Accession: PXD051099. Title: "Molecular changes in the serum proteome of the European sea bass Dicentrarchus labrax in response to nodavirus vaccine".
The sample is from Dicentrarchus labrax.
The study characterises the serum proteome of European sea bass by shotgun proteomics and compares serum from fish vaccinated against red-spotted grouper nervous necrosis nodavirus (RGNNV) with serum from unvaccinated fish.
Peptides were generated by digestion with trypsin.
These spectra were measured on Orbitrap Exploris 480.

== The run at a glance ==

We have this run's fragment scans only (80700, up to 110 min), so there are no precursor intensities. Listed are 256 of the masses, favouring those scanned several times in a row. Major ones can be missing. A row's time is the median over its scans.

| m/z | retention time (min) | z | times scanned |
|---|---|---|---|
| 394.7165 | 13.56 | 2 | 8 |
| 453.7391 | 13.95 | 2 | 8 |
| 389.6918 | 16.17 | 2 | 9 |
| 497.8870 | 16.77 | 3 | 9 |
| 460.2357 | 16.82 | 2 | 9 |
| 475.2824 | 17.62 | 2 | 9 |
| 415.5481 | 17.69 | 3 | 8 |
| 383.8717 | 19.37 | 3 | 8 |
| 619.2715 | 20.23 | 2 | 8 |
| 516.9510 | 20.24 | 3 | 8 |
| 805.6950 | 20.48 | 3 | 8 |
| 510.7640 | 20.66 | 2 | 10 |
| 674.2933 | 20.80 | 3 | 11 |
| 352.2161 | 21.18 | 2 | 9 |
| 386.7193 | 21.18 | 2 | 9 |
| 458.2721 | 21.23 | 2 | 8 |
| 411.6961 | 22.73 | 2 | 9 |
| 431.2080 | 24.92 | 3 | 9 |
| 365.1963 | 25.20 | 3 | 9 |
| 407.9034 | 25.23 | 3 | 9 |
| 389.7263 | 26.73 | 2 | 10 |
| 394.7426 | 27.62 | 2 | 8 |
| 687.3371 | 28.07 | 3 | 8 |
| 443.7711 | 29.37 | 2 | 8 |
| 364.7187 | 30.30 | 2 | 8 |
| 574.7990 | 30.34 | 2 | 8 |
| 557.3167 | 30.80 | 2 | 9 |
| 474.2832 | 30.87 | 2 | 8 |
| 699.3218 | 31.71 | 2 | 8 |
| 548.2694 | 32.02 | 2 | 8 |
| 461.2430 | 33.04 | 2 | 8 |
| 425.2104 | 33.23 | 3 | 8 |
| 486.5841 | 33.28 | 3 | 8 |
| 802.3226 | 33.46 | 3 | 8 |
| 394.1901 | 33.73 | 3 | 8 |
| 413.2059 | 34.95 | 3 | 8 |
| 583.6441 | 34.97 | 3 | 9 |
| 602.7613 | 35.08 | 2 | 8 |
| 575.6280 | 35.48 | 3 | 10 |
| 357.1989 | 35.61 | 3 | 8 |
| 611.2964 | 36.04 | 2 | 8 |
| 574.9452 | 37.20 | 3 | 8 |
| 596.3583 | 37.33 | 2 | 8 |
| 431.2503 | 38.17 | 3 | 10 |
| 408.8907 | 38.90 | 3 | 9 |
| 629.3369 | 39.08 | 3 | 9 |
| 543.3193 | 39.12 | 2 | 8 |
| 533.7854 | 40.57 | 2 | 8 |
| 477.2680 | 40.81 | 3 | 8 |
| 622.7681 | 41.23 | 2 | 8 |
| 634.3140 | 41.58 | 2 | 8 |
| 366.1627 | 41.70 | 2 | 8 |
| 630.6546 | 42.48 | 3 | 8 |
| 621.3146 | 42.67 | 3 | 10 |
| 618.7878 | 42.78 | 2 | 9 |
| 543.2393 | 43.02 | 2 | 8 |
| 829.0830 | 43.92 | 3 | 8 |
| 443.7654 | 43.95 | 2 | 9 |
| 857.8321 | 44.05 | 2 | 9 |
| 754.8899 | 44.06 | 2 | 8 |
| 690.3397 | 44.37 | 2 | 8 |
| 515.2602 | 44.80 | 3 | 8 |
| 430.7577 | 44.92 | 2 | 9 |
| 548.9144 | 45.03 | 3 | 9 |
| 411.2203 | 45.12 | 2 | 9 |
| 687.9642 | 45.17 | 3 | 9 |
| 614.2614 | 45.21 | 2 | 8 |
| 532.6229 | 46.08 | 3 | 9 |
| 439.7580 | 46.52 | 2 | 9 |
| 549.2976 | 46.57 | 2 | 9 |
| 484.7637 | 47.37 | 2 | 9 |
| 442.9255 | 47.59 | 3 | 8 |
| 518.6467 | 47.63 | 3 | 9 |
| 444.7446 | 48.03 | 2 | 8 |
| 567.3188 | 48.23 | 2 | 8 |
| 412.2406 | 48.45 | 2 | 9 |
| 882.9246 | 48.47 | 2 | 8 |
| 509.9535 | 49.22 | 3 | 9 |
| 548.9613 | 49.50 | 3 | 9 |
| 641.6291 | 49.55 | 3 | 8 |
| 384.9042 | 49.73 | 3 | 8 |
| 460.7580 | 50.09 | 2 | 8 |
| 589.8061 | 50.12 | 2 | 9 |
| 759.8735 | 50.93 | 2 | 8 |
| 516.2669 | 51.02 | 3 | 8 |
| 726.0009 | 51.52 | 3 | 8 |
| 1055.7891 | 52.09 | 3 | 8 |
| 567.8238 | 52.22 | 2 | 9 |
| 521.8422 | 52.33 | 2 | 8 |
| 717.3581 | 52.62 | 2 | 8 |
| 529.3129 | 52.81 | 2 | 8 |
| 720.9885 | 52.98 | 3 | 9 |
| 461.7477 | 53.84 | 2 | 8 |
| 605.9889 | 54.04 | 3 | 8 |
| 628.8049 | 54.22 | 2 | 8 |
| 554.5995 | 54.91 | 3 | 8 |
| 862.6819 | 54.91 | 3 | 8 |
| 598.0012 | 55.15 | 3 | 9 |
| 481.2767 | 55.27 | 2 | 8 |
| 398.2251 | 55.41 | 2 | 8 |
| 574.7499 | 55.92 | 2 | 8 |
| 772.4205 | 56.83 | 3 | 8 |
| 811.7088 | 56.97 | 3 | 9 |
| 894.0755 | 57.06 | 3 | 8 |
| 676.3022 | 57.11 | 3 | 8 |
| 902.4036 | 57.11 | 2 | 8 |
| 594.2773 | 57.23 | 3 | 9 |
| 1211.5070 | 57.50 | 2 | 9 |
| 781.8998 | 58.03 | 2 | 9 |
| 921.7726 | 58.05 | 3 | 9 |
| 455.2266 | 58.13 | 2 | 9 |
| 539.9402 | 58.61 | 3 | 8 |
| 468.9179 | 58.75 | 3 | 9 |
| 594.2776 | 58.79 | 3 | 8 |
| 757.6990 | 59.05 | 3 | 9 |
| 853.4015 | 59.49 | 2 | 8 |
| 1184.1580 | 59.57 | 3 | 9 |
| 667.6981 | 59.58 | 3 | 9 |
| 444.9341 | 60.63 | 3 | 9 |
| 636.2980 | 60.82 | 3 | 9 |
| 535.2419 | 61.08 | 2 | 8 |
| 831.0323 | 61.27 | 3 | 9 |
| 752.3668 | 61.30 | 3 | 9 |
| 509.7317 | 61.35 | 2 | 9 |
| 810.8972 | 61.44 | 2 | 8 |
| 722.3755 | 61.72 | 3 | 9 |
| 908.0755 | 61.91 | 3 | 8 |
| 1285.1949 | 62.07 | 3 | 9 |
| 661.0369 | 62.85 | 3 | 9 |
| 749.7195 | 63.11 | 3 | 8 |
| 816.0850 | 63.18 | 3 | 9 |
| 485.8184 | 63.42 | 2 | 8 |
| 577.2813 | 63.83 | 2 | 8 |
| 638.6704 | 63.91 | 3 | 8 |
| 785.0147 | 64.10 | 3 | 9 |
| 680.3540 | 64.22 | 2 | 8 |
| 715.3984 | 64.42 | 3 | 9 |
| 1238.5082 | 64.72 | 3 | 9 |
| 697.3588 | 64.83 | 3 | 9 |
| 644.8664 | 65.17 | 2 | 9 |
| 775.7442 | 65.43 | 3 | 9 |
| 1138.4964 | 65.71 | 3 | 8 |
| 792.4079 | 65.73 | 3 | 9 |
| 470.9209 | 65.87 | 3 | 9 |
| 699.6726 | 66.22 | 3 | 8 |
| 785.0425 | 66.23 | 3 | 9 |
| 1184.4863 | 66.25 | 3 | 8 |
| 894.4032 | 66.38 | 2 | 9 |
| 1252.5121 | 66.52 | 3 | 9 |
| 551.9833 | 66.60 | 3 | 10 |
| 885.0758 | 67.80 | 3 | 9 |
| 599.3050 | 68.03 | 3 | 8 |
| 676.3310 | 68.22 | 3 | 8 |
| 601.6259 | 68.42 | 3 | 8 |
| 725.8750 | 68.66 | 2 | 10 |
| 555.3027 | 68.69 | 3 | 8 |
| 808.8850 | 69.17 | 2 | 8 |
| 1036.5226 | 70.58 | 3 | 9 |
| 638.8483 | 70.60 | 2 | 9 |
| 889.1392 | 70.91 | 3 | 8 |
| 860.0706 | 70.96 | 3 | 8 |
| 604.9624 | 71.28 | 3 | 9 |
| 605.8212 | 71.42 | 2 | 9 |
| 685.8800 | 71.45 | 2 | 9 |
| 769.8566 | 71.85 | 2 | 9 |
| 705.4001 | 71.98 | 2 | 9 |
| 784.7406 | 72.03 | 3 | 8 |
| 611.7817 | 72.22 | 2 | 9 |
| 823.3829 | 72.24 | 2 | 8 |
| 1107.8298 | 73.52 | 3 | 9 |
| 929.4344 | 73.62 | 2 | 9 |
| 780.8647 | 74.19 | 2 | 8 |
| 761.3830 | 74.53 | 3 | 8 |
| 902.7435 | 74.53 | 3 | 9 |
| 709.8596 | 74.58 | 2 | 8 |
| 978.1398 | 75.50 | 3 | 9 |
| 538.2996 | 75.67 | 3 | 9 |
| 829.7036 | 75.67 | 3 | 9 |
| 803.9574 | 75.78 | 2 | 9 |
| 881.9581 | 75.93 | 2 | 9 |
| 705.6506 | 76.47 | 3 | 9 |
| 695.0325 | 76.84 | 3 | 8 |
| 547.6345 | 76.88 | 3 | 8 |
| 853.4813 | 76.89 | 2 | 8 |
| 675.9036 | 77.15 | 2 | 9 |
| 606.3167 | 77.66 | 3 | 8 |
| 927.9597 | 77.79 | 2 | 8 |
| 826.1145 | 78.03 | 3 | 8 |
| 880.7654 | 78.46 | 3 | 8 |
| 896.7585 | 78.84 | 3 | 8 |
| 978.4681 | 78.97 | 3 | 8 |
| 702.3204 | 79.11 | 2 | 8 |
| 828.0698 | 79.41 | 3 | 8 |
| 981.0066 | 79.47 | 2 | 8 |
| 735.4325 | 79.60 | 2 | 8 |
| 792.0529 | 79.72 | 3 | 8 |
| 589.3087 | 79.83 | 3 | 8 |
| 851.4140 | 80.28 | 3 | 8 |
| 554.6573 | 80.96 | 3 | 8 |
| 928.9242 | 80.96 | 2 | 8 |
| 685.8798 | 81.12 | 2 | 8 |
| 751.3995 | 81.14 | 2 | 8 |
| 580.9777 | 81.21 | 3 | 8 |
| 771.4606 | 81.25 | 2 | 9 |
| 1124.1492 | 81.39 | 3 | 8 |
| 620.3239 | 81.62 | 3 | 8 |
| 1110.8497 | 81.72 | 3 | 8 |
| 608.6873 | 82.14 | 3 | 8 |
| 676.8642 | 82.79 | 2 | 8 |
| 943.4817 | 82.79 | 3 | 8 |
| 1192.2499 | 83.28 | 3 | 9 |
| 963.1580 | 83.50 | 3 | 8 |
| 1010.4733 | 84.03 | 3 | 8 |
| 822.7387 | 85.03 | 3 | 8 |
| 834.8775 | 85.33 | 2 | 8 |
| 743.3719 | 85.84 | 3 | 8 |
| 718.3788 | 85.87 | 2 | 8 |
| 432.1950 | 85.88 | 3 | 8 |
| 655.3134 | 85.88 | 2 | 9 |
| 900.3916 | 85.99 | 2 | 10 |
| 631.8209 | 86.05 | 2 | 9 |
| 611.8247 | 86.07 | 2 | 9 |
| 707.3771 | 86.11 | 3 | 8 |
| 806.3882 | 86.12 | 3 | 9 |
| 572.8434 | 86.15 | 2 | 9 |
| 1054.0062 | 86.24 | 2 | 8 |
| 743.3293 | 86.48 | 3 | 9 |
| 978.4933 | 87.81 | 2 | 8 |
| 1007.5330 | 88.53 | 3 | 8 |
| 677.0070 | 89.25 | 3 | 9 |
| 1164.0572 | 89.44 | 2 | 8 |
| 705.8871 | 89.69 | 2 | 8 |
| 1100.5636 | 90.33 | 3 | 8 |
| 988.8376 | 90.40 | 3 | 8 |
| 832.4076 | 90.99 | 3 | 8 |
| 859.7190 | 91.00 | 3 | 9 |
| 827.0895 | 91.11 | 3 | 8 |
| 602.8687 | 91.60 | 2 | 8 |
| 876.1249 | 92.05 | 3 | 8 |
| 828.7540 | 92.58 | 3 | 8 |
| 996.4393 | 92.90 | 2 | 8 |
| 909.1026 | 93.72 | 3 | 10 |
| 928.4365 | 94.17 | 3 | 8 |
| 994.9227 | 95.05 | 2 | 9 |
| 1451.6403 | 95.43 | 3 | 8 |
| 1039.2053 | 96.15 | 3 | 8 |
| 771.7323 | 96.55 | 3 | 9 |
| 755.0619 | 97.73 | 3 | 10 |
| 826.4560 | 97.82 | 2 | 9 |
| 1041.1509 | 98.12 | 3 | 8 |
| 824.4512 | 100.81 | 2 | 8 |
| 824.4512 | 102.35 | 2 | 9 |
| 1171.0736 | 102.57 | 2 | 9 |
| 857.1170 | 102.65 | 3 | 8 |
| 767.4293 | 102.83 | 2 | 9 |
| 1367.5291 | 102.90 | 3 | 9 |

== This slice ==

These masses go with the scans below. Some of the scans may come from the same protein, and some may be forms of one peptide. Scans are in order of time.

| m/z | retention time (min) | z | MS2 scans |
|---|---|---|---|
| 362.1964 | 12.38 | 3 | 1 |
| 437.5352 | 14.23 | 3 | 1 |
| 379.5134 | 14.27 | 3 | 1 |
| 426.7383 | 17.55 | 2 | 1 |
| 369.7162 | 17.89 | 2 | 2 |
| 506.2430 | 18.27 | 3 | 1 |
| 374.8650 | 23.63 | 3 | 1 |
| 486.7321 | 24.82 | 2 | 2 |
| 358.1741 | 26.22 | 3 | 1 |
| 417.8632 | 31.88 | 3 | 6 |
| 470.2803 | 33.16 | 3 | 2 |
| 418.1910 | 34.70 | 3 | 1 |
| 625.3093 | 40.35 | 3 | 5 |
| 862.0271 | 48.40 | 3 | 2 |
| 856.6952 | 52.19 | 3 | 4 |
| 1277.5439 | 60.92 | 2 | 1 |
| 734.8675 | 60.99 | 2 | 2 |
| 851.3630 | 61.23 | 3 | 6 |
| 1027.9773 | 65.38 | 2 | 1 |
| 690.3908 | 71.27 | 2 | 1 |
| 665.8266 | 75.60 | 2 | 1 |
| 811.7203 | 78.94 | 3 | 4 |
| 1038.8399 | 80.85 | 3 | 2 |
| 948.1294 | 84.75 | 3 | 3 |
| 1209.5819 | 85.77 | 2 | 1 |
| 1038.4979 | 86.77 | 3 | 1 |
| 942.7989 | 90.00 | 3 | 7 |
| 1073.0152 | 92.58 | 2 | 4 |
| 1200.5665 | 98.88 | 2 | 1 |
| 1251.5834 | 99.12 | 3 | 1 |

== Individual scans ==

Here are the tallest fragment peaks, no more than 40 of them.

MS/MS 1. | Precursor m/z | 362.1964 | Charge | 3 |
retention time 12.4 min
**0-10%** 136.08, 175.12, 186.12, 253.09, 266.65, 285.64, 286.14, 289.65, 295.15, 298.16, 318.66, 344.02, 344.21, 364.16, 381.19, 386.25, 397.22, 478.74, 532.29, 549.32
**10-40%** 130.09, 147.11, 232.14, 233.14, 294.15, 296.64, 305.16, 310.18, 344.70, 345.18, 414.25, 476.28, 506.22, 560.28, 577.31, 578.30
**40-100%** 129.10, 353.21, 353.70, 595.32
Peak annotations:
129.10,y1-H2O
130.09,y1-NH3
147.11,y1
296.64,b5-NH3²⁺
305.16,b5²⁺
364.16,b3-NH3
381.19,b3
476.28,y5
478.74,y9²⁺
Ranking:
* KHDVEGSGKK (high, 90%)
Source protein: Spectrin beta chain (A0A8C4ES72)

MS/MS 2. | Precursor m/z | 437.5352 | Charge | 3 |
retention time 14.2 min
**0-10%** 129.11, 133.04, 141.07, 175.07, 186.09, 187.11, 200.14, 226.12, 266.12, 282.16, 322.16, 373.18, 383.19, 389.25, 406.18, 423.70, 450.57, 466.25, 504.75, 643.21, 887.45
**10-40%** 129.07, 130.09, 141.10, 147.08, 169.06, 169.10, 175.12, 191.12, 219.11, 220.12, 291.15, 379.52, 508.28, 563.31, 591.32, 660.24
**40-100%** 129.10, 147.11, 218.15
Peak annotations:
129.11,immonium R
133.04,immonium C(cam)
147.08,a2
175.07,b2
175.12,y1
282.16,y5²⁺
379.52,y11³⁺
466.25,y4
563.31,y5
Ranking:
* SSPAASSC(+57.02)PGPHR (high, 90%)
Source protein: Cystatin fetuin-B-type domain-containing protein (A0A8C4H2J8)

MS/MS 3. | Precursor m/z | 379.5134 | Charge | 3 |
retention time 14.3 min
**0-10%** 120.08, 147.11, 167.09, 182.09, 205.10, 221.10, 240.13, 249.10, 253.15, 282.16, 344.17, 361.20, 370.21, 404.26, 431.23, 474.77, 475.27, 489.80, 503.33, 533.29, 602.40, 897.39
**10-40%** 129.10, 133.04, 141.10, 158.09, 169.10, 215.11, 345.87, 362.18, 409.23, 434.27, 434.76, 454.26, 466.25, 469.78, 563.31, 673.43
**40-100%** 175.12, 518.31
Relative to scan 2, this peptide measures about 174.07 Da lighter. Recurring here: that scan's y1, y4, y5 and y5²⁺.
Peak annotations:
133.04,immonium C(cam)
141.10,a2
158.09,y1-NH3
169.10,b2
175.12,y1
240.13,b3
282.16,y5²⁺
409.23,y3
466.25,y4
563.31,y5
897.39,y8
Ranking:
* PAASSC(+57.02)PGPHR (very high, 99%)
Source protein: Cystatin fetuin-B-type domain-containing protein (A0A8C4H2J8)

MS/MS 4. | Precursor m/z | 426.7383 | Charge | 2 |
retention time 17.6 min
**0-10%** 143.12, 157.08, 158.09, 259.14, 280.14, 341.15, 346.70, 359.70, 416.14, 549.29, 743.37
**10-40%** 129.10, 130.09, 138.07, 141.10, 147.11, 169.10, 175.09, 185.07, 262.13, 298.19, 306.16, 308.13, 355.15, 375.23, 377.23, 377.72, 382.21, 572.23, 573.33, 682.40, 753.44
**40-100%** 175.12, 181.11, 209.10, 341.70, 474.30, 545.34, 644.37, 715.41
Peak annotations:
158.09,y1-NH3
175.12,y1
181.11,a2
209.10,b2
262.13,b3-H2O
280.14,b3
573.33,y5
644.37,y6
715.41,y7
Ranking:
* HAAAVLDR (very high, 98%)
Source protein: Hemopexin (Wap65, A1YTM9)

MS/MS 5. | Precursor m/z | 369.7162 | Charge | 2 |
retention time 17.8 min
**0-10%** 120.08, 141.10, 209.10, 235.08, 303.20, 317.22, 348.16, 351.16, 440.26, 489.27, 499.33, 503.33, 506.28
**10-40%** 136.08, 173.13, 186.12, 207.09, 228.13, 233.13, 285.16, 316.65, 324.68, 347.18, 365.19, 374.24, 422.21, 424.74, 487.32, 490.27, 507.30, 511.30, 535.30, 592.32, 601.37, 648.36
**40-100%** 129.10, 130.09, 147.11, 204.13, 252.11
Peak annotations:
129.10,y1-H2O
130.09,y1-NH3
147.11,y1
186.12,y2-H2O
204.13,y2
228.13,int NL
235.08,b2-NH3
252.11,b2
285.16,int NLG
317.22,y3
347.18,b3-H2O
365.19,b3
374.24,y4
422.21,b4
487.32,y5
507.30,a5
535.30,b5
592.32,b6
601.37,y6
Ranking:
* HNLGLGK (very high, 99%)
Source protein: Cystatin fetuin-B-type domain-containing protein (A0A8C4H2J8)

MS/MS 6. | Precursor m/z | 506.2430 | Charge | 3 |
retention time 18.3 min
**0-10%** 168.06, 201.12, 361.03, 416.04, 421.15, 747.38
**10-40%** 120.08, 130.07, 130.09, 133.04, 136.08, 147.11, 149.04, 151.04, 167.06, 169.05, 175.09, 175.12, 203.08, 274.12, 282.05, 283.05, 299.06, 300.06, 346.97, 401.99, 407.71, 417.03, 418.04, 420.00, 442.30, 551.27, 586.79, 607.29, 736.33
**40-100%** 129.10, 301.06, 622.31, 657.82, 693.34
Peak annotations:
175.09,a2
175.12,y1
203.08,b2
274.12,b3
407.71,y7²⁺
551.27,y10²⁺
586.79,y11²⁺
607.29,b13²⁺
622.31,y12²⁺
657.82,y13²⁺
693.34,y14²⁺
Ranking:
* MAAAASAEGRPEAER (very high, 99%)
Source protein: Spectrin beta chain (A0A8C4ES72)

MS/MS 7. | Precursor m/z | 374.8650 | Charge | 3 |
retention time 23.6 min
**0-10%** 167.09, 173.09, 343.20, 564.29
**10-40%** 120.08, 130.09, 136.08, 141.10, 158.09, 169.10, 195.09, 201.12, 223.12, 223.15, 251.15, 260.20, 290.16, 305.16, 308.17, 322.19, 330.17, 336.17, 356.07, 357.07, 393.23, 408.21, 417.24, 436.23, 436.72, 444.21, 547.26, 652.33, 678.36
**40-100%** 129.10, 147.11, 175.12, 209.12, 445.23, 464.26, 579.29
Peak annotations:
120.08,immonium F
158.09,y1-NH3
167.09,int GH-CO
175.12,y1
195.09,int GH
223.12,b4²⁺
223.15,a2
251.15,b2
290.16,b3-H2O
305.16,y2-NH3
308.17,b3
322.19,y2
330.17,b6²⁺
393.23,y3
408.21,y7²⁺
417.24,a4
436.72,y8²⁺
445.23,b4
464.26,y4
579.29,y5
678.36,y6
Ranking:
* HLGHVDAAFR (very high, 99%)
Source protein: Hemopexin (Wap65, A1YTM9)

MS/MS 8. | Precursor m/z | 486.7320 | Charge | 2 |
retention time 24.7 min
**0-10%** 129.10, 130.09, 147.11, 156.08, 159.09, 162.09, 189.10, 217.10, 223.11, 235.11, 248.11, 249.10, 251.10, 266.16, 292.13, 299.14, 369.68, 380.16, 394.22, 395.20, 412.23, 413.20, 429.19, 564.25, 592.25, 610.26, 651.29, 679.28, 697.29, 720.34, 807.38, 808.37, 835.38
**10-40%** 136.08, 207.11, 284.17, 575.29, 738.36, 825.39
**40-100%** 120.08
Peak annotations:
120.08,immonium F
129.10,y1-H2O
130.09,y1-NH3
136.08,immonium Y
147.11,y1
207.11,a2
217.10,b2-H2O
223.11,int SY-CO
235.11,b2
251.10,int SY
266.16,y2-H2O
284.17,y2
292.13,int YQ
369.68,y5²⁺
380.16,b3-H2O
394.22,y3-H2O
395.20,y3-NH3
412.23,y3
413.20,y6²⁺
429.19,int YQH
575.29,y4
738.36,y5
807.38,y6-H2O
825.39,y6
Ranking:
* FSYYQHK (very high, 99%)
Source protein: Hemopexin (Wap65, A1YTM9)

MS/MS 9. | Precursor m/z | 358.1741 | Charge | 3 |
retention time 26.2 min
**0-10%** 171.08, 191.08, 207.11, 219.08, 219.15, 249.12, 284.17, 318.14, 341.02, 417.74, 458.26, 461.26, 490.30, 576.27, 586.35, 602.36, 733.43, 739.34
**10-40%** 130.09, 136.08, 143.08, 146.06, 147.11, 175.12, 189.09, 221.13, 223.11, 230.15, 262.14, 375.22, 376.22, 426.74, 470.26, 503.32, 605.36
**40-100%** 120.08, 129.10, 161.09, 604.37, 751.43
Peak annotations:
120.08,immonium F
129.10,y1-H2O
130.09,y1-NH3
136.08,immonium Y
147.11,y1
207.11,y3²⁺
219.15,a2
284.17,y2
576.27,y4
739.34,y5
Ranking:
* VFSYYQ(+0.98)HK (moderate, 80%)
* something else (very low, 20%)
Source protein: Hemopexin (Wap65, A1YTM9), if the peptide is right

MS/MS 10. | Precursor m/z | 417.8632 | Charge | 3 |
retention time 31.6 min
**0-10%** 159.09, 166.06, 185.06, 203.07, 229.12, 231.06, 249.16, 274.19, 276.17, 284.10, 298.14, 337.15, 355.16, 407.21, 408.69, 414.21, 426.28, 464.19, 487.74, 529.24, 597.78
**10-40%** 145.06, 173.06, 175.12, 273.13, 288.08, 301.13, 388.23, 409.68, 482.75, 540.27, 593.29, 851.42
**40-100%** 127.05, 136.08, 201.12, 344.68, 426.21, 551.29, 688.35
Peak annotations:
136.08,immonium Y
145.06,a2
173.06,b2
175.12,y1
201.12,int DI-CO
203.07,int DD-CO
229.12,int DI
231.06,int DD
273.13,int YH-CO
274.19,y2
288.08,b3
301.13,int YH
344.68,y5²⁺
388.23,y3
414.21,int IYH
426.21,y6²⁺
464.19,int YHY
482.75,y7²⁺
529.24,int DIYH
540.27,y8²⁺
551.29,y4
597.78,y9²⁺
688.35,y5
851.42,y6
Ranking:
* GDDIYHYNVR (very high, 99%)
Source protein: Hemopexin (Wap65, A1YTM9)

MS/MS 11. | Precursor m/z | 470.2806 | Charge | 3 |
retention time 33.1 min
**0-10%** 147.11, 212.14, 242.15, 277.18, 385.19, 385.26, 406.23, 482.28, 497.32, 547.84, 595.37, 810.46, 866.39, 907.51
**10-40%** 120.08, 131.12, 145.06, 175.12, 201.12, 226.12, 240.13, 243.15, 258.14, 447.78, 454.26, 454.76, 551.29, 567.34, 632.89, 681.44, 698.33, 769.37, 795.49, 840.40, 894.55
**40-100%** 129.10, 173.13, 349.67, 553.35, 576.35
Peak annotations:
145.06,b2
173.13,int SL-CO
175.12,y1
201.12,int SL
240.13,b3-H2O
243.15,int NK
258.14,b3
277.18,y5²⁺
385.26,y3
447.78,y8²⁺
547.84,y10²⁺
553.35,y5
567.34,y11-H2O²⁺
576.35,y11²⁺
632.89,y12²⁺
681.44,y6
795.49,y7
894.55,y8
Ranking:
* GSLGTVVNKPAPLR (very high, 99%)
Source protein: Cystatin fetuin-B-type domain-containing protein (A0A8C4H2J8)

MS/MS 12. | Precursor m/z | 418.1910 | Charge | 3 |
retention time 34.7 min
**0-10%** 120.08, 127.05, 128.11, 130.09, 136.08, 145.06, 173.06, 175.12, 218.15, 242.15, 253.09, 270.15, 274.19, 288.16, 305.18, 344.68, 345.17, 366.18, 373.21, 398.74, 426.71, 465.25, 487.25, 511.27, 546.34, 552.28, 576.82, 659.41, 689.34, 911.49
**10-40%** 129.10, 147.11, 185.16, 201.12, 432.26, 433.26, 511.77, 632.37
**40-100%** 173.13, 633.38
Compared with scan 10, the neutral mass is about 0.98 Da heavier. The peaks in common include scan 10's b2, y1 and y2. Shifted by that mass, divided by the ion's charge: that scan's y4 to 552.28, y5 to 689.34, y5²⁺ to 345.17, y6²⁺ to 426.71.
Peak annotations:
136.08,immonium Y
145.06,a2
173.06,b2
175.12,y1
274.19,y2
345.17,y5²⁺
426.71,y6²⁺
552.28,y4
689.34,y5
Ranking:
* GDDIYHYN(+0.98)VR (high, 85%)
* something else (very low, 15%)
Source protein: Hemopexin (Wap65, A1YTM9)

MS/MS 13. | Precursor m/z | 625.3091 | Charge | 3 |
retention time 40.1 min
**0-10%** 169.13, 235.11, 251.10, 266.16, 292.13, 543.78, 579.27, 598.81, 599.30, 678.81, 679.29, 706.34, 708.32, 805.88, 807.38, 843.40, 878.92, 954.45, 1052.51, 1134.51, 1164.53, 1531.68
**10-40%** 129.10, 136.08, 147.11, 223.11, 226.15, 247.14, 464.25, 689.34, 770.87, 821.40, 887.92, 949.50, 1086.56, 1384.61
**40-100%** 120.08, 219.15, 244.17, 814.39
Peak annotations:
120.08,immonium F
129.10,y1-H2O
136.08,immonium Y
147.11,y1
219.15,a2
223.11,int SY-CO
226.15,y2-H2O
235.11,int FS
244.17,y2
247.14,b2
251.10,int SY
266.16,int HK
292.13,int YQ
464.25,y4
543.78,y9²⁺
579.27,y5
598.81,y10-H2O²⁺
599.30,y10-NH3²⁺
689.34,y11²⁺
708.32,y6
770.87,y12²⁺
805.88,y13-NH3²⁺
814.39,y13²⁺
821.40,y7
878.92,y14-H2O²⁺
887.92,y14²⁺
949.50,y8
1086.56,y9
Ranking:
* VFSYYQHKLEDGYPK (very high, 99%)
Source protein: Hemopexin (Wap65, A1YTM9)

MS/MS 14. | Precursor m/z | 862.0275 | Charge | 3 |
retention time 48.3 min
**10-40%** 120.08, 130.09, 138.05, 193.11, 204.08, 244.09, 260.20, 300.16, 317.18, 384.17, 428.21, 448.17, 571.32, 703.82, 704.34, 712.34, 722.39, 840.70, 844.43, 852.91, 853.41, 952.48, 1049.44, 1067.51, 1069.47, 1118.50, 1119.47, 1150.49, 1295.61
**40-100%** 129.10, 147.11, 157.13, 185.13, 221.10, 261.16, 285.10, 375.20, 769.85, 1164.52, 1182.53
Peak annotations:
120.08,immonium F
129.10,y1-H2O
130.09,y1-NH3
147.11,y1
221.10,b2-CH4SO
261.16,y2
285.10,b2
375.20,y3
384.17,b3-CH4SO
448.17,b3
840.70,p-CH4SO³⁺
1150.49,y18²⁺
Ranking:
* M(+15.99)HYEDNPTDHDHM(+15.99)FFFLNNK (high, 90%)
Source protein: Hemopexin (Wap65, A1YTM9)

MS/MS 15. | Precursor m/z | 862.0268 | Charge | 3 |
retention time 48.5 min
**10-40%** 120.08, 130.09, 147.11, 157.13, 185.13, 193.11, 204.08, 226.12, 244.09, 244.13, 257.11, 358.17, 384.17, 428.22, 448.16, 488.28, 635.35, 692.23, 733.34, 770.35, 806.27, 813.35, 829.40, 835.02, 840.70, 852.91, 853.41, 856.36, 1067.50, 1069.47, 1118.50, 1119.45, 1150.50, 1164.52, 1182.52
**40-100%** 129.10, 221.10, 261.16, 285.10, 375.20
The same precursor as scan 14 and at about the same time. Shared peaks include that scan's b2, b3, y1, y2, y3 and y18²⁺.
Peak annotations:
120.08,immonium F
129.10,y1-H2O
130.09,y1-NH3
147.11,y1
221.10,b2-CH4SO
244.13,y2-NH3
257.11,a2
261.16,y2
285.10,b2
358.17,y3-NH3
375.20,y3
384.17,b3-CH4SO
448.16,b3
488.28,y4
635.35,y5
692.23,b5
733.34,y11²⁺
806.27,b6
840.70,p-CH4SO³⁺
856.36,p-NH3³⁺
1118.50,y18-CH4SO²⁺
1150.50,y18²⁺
Ranking:
* M(+15.99)HYEDNPTDHDHM(+15.99)FFFLNNK (very high, 99%)
Source protein: Hemopexin (Wap65, A1YTM9)

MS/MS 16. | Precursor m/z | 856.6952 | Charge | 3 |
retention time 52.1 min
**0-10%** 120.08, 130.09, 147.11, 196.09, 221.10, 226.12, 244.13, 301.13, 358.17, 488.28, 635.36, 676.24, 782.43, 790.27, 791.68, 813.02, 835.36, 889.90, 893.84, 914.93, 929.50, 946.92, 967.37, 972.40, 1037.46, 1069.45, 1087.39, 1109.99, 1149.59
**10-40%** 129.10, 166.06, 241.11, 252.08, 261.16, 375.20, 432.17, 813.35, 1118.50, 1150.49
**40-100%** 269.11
Relative to scan 15, the neutral mass is about 15.99 Da lighter. Recurring here: that scan's y1, y2, y3, y4, y5 and y18²⁺. Moved by the same mass: scan 15's b2 to 269.11, b3 to 432.17, b5 to 676.24, b6 to 790.27.
Peak annotations:
120.08,immonium F
129.10,y1-H2O
130.09,y1-NH3
147.11,y1
241.11,a2
244.13,y2-NH3
261.16,y2
269.11,b2
301.13,int HY
358.17,y3-NH3
375.20,y3
432.17,b3
488.28,y4
635.36,y5
676.24,b5
782.43,y6
790.27,b6
813.02,y19³⁺
813.35,y19³⁺ M+1
889.90,y14²⁺
893.84,b14²⁺
914.93,y15-CH4SO²⁺
929.50,y7
946.92,y15²⁺
967.37,b15²⁺
1118.50,y18-CH4SO²⁺
1150.49,y18²⁺
Ranking:
* MHYEDNPTDHDHM(+15.99)FFFLNNK (very high, 99%)
Source protein: Hemopexin (Wap65, A1YTM9)

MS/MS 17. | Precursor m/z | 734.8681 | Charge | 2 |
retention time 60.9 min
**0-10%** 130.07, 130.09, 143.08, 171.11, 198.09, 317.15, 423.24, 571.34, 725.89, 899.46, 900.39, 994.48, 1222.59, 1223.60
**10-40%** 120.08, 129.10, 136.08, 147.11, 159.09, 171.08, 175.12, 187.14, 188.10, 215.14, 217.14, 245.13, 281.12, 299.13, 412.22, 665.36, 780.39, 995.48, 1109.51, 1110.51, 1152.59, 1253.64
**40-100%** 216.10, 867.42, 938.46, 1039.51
Peak annotations: nothing assigned
Ranking: not identified

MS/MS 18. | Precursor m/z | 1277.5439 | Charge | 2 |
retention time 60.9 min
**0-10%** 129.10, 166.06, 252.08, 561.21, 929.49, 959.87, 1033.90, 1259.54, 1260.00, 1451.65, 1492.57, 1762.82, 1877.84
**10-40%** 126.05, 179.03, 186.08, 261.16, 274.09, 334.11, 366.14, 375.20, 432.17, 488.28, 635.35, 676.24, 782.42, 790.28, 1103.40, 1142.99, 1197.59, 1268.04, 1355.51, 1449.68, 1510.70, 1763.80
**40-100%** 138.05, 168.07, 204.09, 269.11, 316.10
Peak annotations:
129.10,y1-H2O
261.16,y2
269.11,b2
375.20,y3
432.17,b3
488.28,y4
561.21,b4
635.35,y5
676.24,b5
782.42,y6
790.28,b6
929.49,y7
1103.40,b9
1197.59,y9
1268.04,p-NH3²⁺
1355.51,b11
1449.68,y11
1492.57,b12
1762.82,y14
Ranking:
* MHYEDNPTDHDHMFFFLNNK at M+2 (very high, 99%)
Source protein: Hemopexin (Wap65, A1YTM9)

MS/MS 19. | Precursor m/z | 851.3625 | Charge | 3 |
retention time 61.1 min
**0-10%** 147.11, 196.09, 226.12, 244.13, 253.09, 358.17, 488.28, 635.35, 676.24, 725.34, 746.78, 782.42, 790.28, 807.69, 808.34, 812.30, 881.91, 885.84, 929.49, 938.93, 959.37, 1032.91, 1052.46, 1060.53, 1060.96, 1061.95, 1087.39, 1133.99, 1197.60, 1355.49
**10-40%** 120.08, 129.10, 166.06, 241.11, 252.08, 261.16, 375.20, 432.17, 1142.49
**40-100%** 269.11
Compared with scan 16, this peptide measures about 16.00 Da lighter. The peaks in common include that scan's b6, y1, y2, y3, y4, y5, y6 and y7. Moved by the same mass, divided by the ion's charge: that scan's b14²⁺ to 885.84, b15²⁺ to 959.37, y14²⁺ to 881.91, y15²⁺ to 938.93, y18²⁺ to 1142.49.
Peak annotations:
120.08,immonium F
129.10,y1-H2O
147.11,y1
241.11,a2
244.13,y2-NH3
261.16,y2
269.11,b2
358.17,y3-NH3
375.20,y3
432.17,b3
488.28,y4
635.35,y5
676.24,b5
725.34,y11²⁺
746.78,b12²⁺
782.42,y6
790.28,b6
807.69,y19³⁺
812.30,b13²⁺
881.91,y14²⁺
885.84,b14²⁺
929.49,y7
938.93,y15²⁺
959.37,b15²⁺
1032.91,b16²⁺
1052.46,y17-NH3²⁺
1060.53,y8
1060.96,y17²⁺
1133.99,y18-NH3²⁺
1142.49,y18²⁺
1197.60,y9
1355.49,b11
Ranking:
* MHYEDNPTDHDHMFFFLNNK (very high, 99%)
Source protein: Hemopexin (Wap65, A1YTM9)

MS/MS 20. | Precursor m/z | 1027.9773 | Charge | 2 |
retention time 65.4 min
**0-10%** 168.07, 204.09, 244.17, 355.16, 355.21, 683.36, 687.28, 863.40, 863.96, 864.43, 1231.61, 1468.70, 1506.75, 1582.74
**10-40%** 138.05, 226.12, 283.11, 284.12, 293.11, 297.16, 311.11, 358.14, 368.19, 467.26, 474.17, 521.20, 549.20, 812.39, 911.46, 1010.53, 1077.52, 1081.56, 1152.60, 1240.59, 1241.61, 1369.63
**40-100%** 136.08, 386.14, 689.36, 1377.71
Peak annotations:
136.08,immonium Y
226.12,int PQ
293.11,int YE
297.16,int PQA
355.16,int EPQ
355.21,y3
358.14,a3
368.19,int PQAA
386.14,b3
467.26,int PQAAV
521.20,a4
549.20,b4
689.36,y13²⁺
812.39,y7
911.46,y8
1010.53,y9
1081.56,y10
1152.60,y11
1377.71,y13
1506.75,y14
Ranking:
* C(+39.99)EIYEPQAAVVEEQAHAK (moderate, 70%)
* something else (very low, 30%)
Source protein: Cystatin fetuin-B-type domain-containing protein (A0A8C4H2J8), if the peptide is right

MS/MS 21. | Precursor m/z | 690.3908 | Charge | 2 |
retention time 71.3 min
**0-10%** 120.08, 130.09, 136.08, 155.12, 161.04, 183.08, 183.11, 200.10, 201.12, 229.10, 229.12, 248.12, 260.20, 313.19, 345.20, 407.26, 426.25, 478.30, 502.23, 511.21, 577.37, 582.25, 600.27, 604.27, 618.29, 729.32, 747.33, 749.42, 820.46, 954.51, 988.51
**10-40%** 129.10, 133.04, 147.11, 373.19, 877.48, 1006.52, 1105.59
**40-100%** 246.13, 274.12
Peak annotations:
129.10,y1-H2O
130.09,y1-NH3
136.08,immonium Y
147.11,y1
183.08,b2-NH3
200.10,b2
260.20,y2
313.19,b3
954.51,y8
Ranking:
* AQLLTTSYELLK (high, 90%)
Source protein: Spectrin beta chain (A0A8C4ES72)
Probably mixed in: C(+57.02)LVEGAGDVAFIK (2+, m/z 689.85): b2 274.12, b3 373.19, y3 407.26, y4 478.30, b4 502.23, y5 577.37, y7 749.42, y8 820.46, y9 877.48, y10 1006.52, y11 1105.59

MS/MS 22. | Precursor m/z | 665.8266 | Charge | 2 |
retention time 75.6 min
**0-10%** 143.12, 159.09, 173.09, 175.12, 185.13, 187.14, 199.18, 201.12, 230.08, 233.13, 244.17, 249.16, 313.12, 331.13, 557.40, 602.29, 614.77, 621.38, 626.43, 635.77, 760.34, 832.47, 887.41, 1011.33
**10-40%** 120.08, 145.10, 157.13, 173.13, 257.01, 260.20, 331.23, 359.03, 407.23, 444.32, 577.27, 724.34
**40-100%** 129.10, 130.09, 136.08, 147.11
Peak annotations: nothing assigned
Ranking: not identified

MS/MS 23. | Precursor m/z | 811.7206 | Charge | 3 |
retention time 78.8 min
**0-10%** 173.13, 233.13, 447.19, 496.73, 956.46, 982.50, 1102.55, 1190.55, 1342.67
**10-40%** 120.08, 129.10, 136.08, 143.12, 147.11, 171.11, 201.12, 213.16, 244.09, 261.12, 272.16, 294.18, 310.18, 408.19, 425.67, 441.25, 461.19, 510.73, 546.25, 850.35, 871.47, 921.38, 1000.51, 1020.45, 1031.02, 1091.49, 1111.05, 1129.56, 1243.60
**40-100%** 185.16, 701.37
Peak annotations:
120.08,immonium F
129.10,y1-H2O
136.08,immonium Y
143.12,int GL-CO
147.11,y1
171.11,int GL
233.13,int PY-CO
244.09,int NE
261.12,int PY
294.18,y2
408.19,int PYF
425.67,b7²⁺
441.25,y3
447.19,int GLEM(+15.99)
461.19,b8²⁺
510.73,b9²⁺
546.25,b10²⁺
701.37,y5
871.47,y7
921.38,b8
982.50,y8-H2O
1000.51,y8
1020.45,b9
1091.49,b10
1129.56,y9
1190.55,b11
1243.60,y10
1342.67,y11
Ranking:
* C(+57.02)KGLEM(+15.99)DAVAVNEEGIPYFFK (very high, 99%)
Source protein: Hemopexin (Wap65, A1YTM9)

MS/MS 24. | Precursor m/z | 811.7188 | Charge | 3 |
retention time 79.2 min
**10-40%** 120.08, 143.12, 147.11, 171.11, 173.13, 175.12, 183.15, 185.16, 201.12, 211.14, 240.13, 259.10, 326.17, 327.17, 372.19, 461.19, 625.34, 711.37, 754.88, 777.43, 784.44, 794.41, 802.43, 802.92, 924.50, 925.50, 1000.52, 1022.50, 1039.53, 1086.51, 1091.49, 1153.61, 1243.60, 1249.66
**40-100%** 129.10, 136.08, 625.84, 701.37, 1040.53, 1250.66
Same precursor as scan 23 and at about the same time. Shared peaks include scan 23's b8²⁺, b10, y1, y5, y8 and y10.
Peak annotations:
120.08,immonium F
129.10,y1-H2O
136.08,immonium Y
147.11,y1
461.19,b8²⁺
701.37,y5
1000.52,y8
1091.49,b10
1243.60,y10
Ranking:
* C(+57.02)KGLEM(+15.99)DAVAVNEEGIPYFFK (high, 90%)
Source protein: Hemopexin (Wap65, A1YTM9)

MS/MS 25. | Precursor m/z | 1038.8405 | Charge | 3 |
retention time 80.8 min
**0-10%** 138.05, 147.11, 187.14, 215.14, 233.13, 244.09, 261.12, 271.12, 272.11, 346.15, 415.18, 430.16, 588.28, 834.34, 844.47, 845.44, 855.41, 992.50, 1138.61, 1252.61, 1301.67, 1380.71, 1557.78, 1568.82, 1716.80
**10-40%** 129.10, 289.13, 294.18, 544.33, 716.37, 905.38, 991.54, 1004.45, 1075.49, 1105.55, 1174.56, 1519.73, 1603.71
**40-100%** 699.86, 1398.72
Peak annotations:
129.10,y1-H2O
147.11,y1
233.13,int PY-CO
244.09,int NE
261.12,int PY
271.12,b2-H2O
272.11,b2-NH3
289.13,b2
294.18,y2
346.15,b3
430.16,int NEEG
544.33,y4
588.28,b5
699.86,y11²⁺
716.37,y6
834.34,b7
844.47,y7
905.38,b8
991.54,y8
1004.45,b9
1075.49,b10
1138.61,y9
1174.56,b11
1301.67,y10
1380.71,y11-H2O
1398.72,y11
1568.82,y13
1603.71,b15
1716.80,b16
Ranking:
* C(+57.02)KGLEMDAVAVNEEGIPYFFKGDHLFK (very high, 99%)
Source protein: Hemopexin (Wap65, A1YTM9)

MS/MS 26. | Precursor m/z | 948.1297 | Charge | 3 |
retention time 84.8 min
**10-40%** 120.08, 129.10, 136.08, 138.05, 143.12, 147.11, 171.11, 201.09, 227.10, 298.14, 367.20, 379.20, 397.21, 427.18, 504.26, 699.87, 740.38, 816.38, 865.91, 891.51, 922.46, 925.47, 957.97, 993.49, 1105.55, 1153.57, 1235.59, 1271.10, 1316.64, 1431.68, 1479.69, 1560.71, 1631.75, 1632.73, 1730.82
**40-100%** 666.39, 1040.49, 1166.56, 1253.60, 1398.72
Relative to scan 25, the neutral mass is about 272.13 Da lighter. Shared peaks include that scan's y1, y11 and y11²⁺.
Peak annotations:
120.08,immonium F
129.10,y1-H2O
136.08,immonium Y
143.12,a2
147.11,y1
171.11,b2
397.21,int EGIP
699.87,y11²⁺
740.38,int PYFFKG
1398.72,y11
Ranking:
* GLEM(+15.99)DAVAVNEEGIPYFFKGDHLFK (low, 60%)
* something else (low, 40%)
Source protein: Hemopexin (Wap65, A1YTM9), if the peptide is right

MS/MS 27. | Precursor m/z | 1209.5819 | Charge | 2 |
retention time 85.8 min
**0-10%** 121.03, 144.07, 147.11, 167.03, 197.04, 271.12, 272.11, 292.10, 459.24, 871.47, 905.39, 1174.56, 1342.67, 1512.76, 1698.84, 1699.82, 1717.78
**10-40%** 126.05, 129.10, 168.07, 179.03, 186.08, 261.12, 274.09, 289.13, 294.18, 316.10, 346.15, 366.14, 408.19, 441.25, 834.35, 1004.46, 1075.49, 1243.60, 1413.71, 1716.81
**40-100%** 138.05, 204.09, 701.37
Peak annotations:
129.10,y1-H2O
147.11,y1
261.12,int PY
271.12,b2-H2O
272.11,b2-NH3
289.13,b2
294.18,y2
346.15,b3
408.19,int PYF
441.25,y3
459.24,b4
701.37,y5
834.35,b7
871.47,y7
905.39,b8
1004.46,b9
1075.49,b10
1174.56,b11
1243.60,y10
1342.67,y11
1413.71,y12
1512.76,y13
1698.84,y15
1716.81,b16
Ranking:
* C(+57.02)KGLEMDAVAVNEEGIPYFFK at M+1 (very high, 99%)
Source protein: Hemopexin (Wap65, A1YTM9)

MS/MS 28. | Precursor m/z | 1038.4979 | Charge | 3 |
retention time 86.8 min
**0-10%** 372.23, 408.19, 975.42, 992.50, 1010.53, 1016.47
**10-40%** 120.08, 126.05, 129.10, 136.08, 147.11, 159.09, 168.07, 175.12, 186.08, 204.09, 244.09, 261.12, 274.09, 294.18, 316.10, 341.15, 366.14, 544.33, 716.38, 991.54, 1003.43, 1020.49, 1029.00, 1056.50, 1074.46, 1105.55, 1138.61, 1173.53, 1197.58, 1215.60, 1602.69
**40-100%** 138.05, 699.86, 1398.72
Peak annotations:
120.08,immonium F
129.10,y1-H2O
136.08,immonium Y
147.11,y1
244.09,int NE
261.12,int PY
294.18,y2
544.33,y4
699.86,y11²⁺
716.38,y6
991.54,y8
1003.43,b9
1074.46,b10
1105.55,y19²⁺
1138.61,y9
1173.53,b11
1398.72,y11
1602.69,b15
Ranking:
* C(+39.99)KGLEM(+15.99)DAVAVNEEGIPYFFKGDHLFK (very low, 35%)
* something else (moderate, 65%)
Source protein: Hemopexin (Wap65, A1YTM9), if the peptide is right

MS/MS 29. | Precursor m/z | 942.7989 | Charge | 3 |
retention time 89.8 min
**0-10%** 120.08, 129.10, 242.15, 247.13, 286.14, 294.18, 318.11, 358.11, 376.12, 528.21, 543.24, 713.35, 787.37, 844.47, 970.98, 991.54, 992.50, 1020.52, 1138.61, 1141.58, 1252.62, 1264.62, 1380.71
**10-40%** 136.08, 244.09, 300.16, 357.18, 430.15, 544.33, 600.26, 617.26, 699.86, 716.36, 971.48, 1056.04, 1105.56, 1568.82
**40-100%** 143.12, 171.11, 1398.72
Relative to scan 25, the neutral mass is about 288.12 Da lighter. Shared peaks include that scan's y2, y4, y7, y8, y9, y11, y11²⁺ and y13. Shifted by that mass: scan 25's b5 to 300.16 (b3 here), b8 to 617.26 (b6 here), b10 to 787.37 (b8 here).
Peak annotations:
120.08,immonium F
129.10,y1-H2O
136.08,immonium Y
143.12,a2
171.11,b2
242.15,int AVA
244.09,int NE
286.14,int DAV
294.18,y2
300.16,b3
318.11,int MDA
357.18,int DAVA
358.11,int EMD-H2O
376.12,int EMD
430.15,int NEEG
528.21,b5-H2O
544.33,y4
617.26,b6
699.86,y11²⁺
787.37,b8
844.47,y7
970.98,y16²⁺
971.48,y16²⁺ M+1
991.54,y8
1020.52,y17²⁺
1056.04,y18²⁺
1105.56,y19²⁺
1138.61,y9
1380.71,y11-H2O
1398.72,y11
1568.82,y13
Ranking:
* GLEMDAVAVNEEGIPYFFKGDHLFK (very high, 99%)
Source protein: Hemopexin (Wap65, A1YTM9)

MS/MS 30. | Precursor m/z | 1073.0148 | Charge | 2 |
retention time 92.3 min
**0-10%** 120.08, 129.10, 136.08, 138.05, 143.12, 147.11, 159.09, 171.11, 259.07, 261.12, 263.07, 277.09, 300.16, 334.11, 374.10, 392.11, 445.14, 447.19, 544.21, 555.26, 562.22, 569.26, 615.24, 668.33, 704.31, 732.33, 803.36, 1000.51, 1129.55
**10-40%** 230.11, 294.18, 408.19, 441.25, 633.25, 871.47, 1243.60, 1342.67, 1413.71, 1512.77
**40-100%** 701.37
Compared with scan 24, the neutral mass is about 288.12 Da lighter. Shared peaks include that scan's y1, y5, y8 and y10. Moved by the same mass: that scan's b10 to 803.36 (b8 here).
Peak annotations:
120.08,immonium F
129.10,y1-H2O
136.08,immonium Y
143.12,a2
147.11,y1
171.11,b2
259.07,int EM(+15.99)-H2O
261.12,int PY
263.07,int M(+15.99)D
277.09,int EM(+15.99)
294.18,y2
300.16,b3
334.11,int M(+15.99)DA
374.10,int EM(+15.99)D-H2O
392.11,int EM(+15.99)D
408.19,int PYF
441.25,y3
447.19,b4
544.21,b5-H2O
555.26,int PYFF
562.22,b5
569.26,b6-CH4SO
615.24,b6-H2O
633.25,b6
668.33,b7-CH4SO
701.37,y5
732.33,b7
803.36,b8
871.47,y7
1000.51,y8
1129.55,y9
1243.60,y10
1342.67,y11
1413.71,y12
1512.77,y13
Ranking:
* GLEM(+15.99)DAVAVNEEGIPYFFK (very high, 99%)
Source protein: Hemopexin (Wap65, A1YTM9)

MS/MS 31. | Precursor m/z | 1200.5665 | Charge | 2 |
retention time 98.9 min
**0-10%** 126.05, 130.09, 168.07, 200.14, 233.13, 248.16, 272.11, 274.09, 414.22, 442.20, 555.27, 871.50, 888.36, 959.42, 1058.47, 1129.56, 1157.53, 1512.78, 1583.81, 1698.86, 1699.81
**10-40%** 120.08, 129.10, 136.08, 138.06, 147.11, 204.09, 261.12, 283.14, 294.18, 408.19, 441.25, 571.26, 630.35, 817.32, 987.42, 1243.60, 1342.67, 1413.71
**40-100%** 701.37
Against scan 24, the neutral mass is about 33.02 Da lighter. Recurring here: scan 24's y1, y5 and y10. Shifted by that mass: scan 24's b10 to 1058.47.
Peak annotations:
120.08,immonium F
129.10,y1-H2O
130.09,y1-NH3
136.08,immonium Y
147.11,y1
233.13,int PY-CO
261.12,int PY
272.11,b2
294.18,y2
408.19,int PYF
441.25,y3
571.26,b5
701.37,y5
817.32,b7
888.36,b8
987.42,b9
1058.47,b10
1129.56,y9
1157.53,b11
1243.60,y10
1342.67,y11
1413.71,y12
1512.78,y13
1583.81,y14
Ranking:
* C(+39.99)KGLEMDAVAVNEEGIPYFFK (moderate, 70%)
* something else (very low, 30%)
Source protein: Hemopexin (Wap65, A1YTM9), if the peptide is right

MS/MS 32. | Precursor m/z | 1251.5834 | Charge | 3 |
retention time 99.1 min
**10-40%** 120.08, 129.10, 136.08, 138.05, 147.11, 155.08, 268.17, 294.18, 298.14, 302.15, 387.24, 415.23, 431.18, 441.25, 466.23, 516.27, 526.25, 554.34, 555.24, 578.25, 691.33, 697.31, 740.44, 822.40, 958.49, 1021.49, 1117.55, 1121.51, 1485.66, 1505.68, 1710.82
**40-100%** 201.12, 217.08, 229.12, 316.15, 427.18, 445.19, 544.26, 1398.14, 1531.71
Peak annotations:
120.08,immonium F
129.10,y1-H2O
147.11,y1
155.08,int PG
201.12,a2
217.08,int SE
229.12,b2
268.17,int PGI
294.18,y2
298.14,b3-H2O
302.15,int FPG
316.15,b3
415.23,int FPGI
427.18,b4-H2O
431.18,int EDSV
441.25,y3
445.19,b4
516.27,a5
526.25,b5-H2O
544.26,b5
554.34,y4
555.24,int PDNLD
691.33,b6
740.44,y6
958.49,b9
1398.14,y24²⁺
1485.66,y12
1531.71,y27²⁺
1710.82,y14
Ranking:
* DISEVFPGIPDNLDAAVEC(+57.02)PKPEC(+57.02)DEDSVIFFK (high, 90%)
Source protein: Hemopexin (Wap65, A1YTM9)

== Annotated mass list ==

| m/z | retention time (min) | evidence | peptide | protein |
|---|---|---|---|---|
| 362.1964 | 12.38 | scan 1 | KHDVEGSGKK | Spectrin beta chain (A0A8C4ES72) |
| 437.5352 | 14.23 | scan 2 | SSPAASSC(+57.02)PGPHR | Cystatin fetuin-B-type domain-containing protein (A0A8C4H2J8) |
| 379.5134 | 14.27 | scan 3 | PAASSC(+57.02)PGPHR | Cystatin fetuin-B-type domain-containing protein (A0A8C4H2J8) |
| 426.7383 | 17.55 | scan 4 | HAAAVLDR | Wap65 |
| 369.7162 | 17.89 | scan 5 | HNLGLGK | Cystatin fetuin-B-type domain-containing protein (A0A8C4H2J8) |
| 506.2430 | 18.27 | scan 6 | MAAAASAEGRPEAER | Spectrin beta chain (A0A8C4ES72) |
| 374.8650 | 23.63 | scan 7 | HLGHVDAAFR | Wap65 |
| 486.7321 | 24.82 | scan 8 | FSYYQHK | Wap65 |
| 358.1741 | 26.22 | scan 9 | VFSYYQ(+0.98)HK (uncertain) | Wap65, if the peptide is right |
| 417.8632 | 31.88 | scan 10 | GDDIYHYNVR | Wap65 |
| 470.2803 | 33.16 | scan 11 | GSLGTVVNKPAPLR | Cystatin fetuin-B-type domain-containing protein (A0A8C4H2J8) |
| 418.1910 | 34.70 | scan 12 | GDDIYHYN(+0.98)VR | Wap65 |
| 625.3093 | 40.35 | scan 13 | VFSYYQHKLEDGYPK | Wap65 |
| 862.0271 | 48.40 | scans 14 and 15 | M(+15.99)HYEDNPTDHDHM(+15.99)FFFLNNK | Wap65 |
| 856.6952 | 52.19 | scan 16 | MHYEDNPTDHDHM(+15.99)FFFLNNK | Wap65 |
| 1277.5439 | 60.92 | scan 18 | MHYEDNPTDHDHMFFFLNNK at M+2 | Wap65 |
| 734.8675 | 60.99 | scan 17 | unknown | - |
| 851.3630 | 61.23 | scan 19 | MHYEDNPTDHDHMFFFLNNK | Wap65 |
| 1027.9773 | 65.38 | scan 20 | C(+39.99)EIYEPQAAVVEEQAHAK (uncertain) | Cystatin fetuin-B-type domain-containing protein (A0A8C4H2J8), if the peptide is right |
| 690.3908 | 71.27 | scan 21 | AQLLTTSYELLK | Spectrin beta chain (A0A8C4ES72) |
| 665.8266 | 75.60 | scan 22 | unknown | - |
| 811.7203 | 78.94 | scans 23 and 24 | C(+57.02)KGLEM(+15.99)DAVAVNEEGIPYFFK | Wap65 |
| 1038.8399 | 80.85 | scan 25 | C(+57.02)KGLEMDAVAVNEEGIPYFFKGDHLFK | Wap65 |
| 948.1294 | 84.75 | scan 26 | GLEM(+15.99)DAVAVNEEGIPYFFKGDHLFK (uncertain) | Wap65, if the peptide is right |
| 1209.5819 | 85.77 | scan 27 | C(+57.02)KGLEMDAVAVNEEGIPYFFK at M+1 | Wap65 |
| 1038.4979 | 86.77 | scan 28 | C(+39.99)KGLEM(+15.99)DAVAVNEEGIPYFFKGDHLFK (only a guess) | Wap65, if the peptide is right |
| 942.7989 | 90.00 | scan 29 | GLEMDAVAVNEEGIPYFFKGDHLFK | Wap65 |
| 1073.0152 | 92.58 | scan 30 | GLEM(+15.99)DAVAVNEEGIPYFFK | Wap65 |
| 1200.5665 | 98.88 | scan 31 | C(+39.99)KGLEMDAVAVNEEGIPYFFK (uncertain) | Wap65, if the peptide is right |
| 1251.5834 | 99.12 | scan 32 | DISEVFPGIPDNLDAAVEC(+57.02)PKPEC(+57.02)DEDSVIFFK | Wap65 |

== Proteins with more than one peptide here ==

- Scans 1, 6 and 21: 3 peptides of Spectrin beta chain (A0A8C4ES72). These scans cover residues 1551-1565, 1801-1812 and 2199-2208 of its 2347 residues.
- Scans 2, 3, 5 and 11: 4 peptides of Cystatin fetuin-B-type domain-containing protein (A0A8C4H2J8). These scans cover residues 316-349 of its 352 residues. Scan 20 may belong here too.
- Scans 4, 7, 8, 10, 12, 13, 14, 15, 16, 18, 19, 23, 24, 25, 27, 29, 30 and 32: 11 peptides of Hemopexin (Wap65, A1YTM9). These scans cover residues 23-57 and 78-165 of its 427 residues. Scans 9, 26, 28 and 31 may belong here too.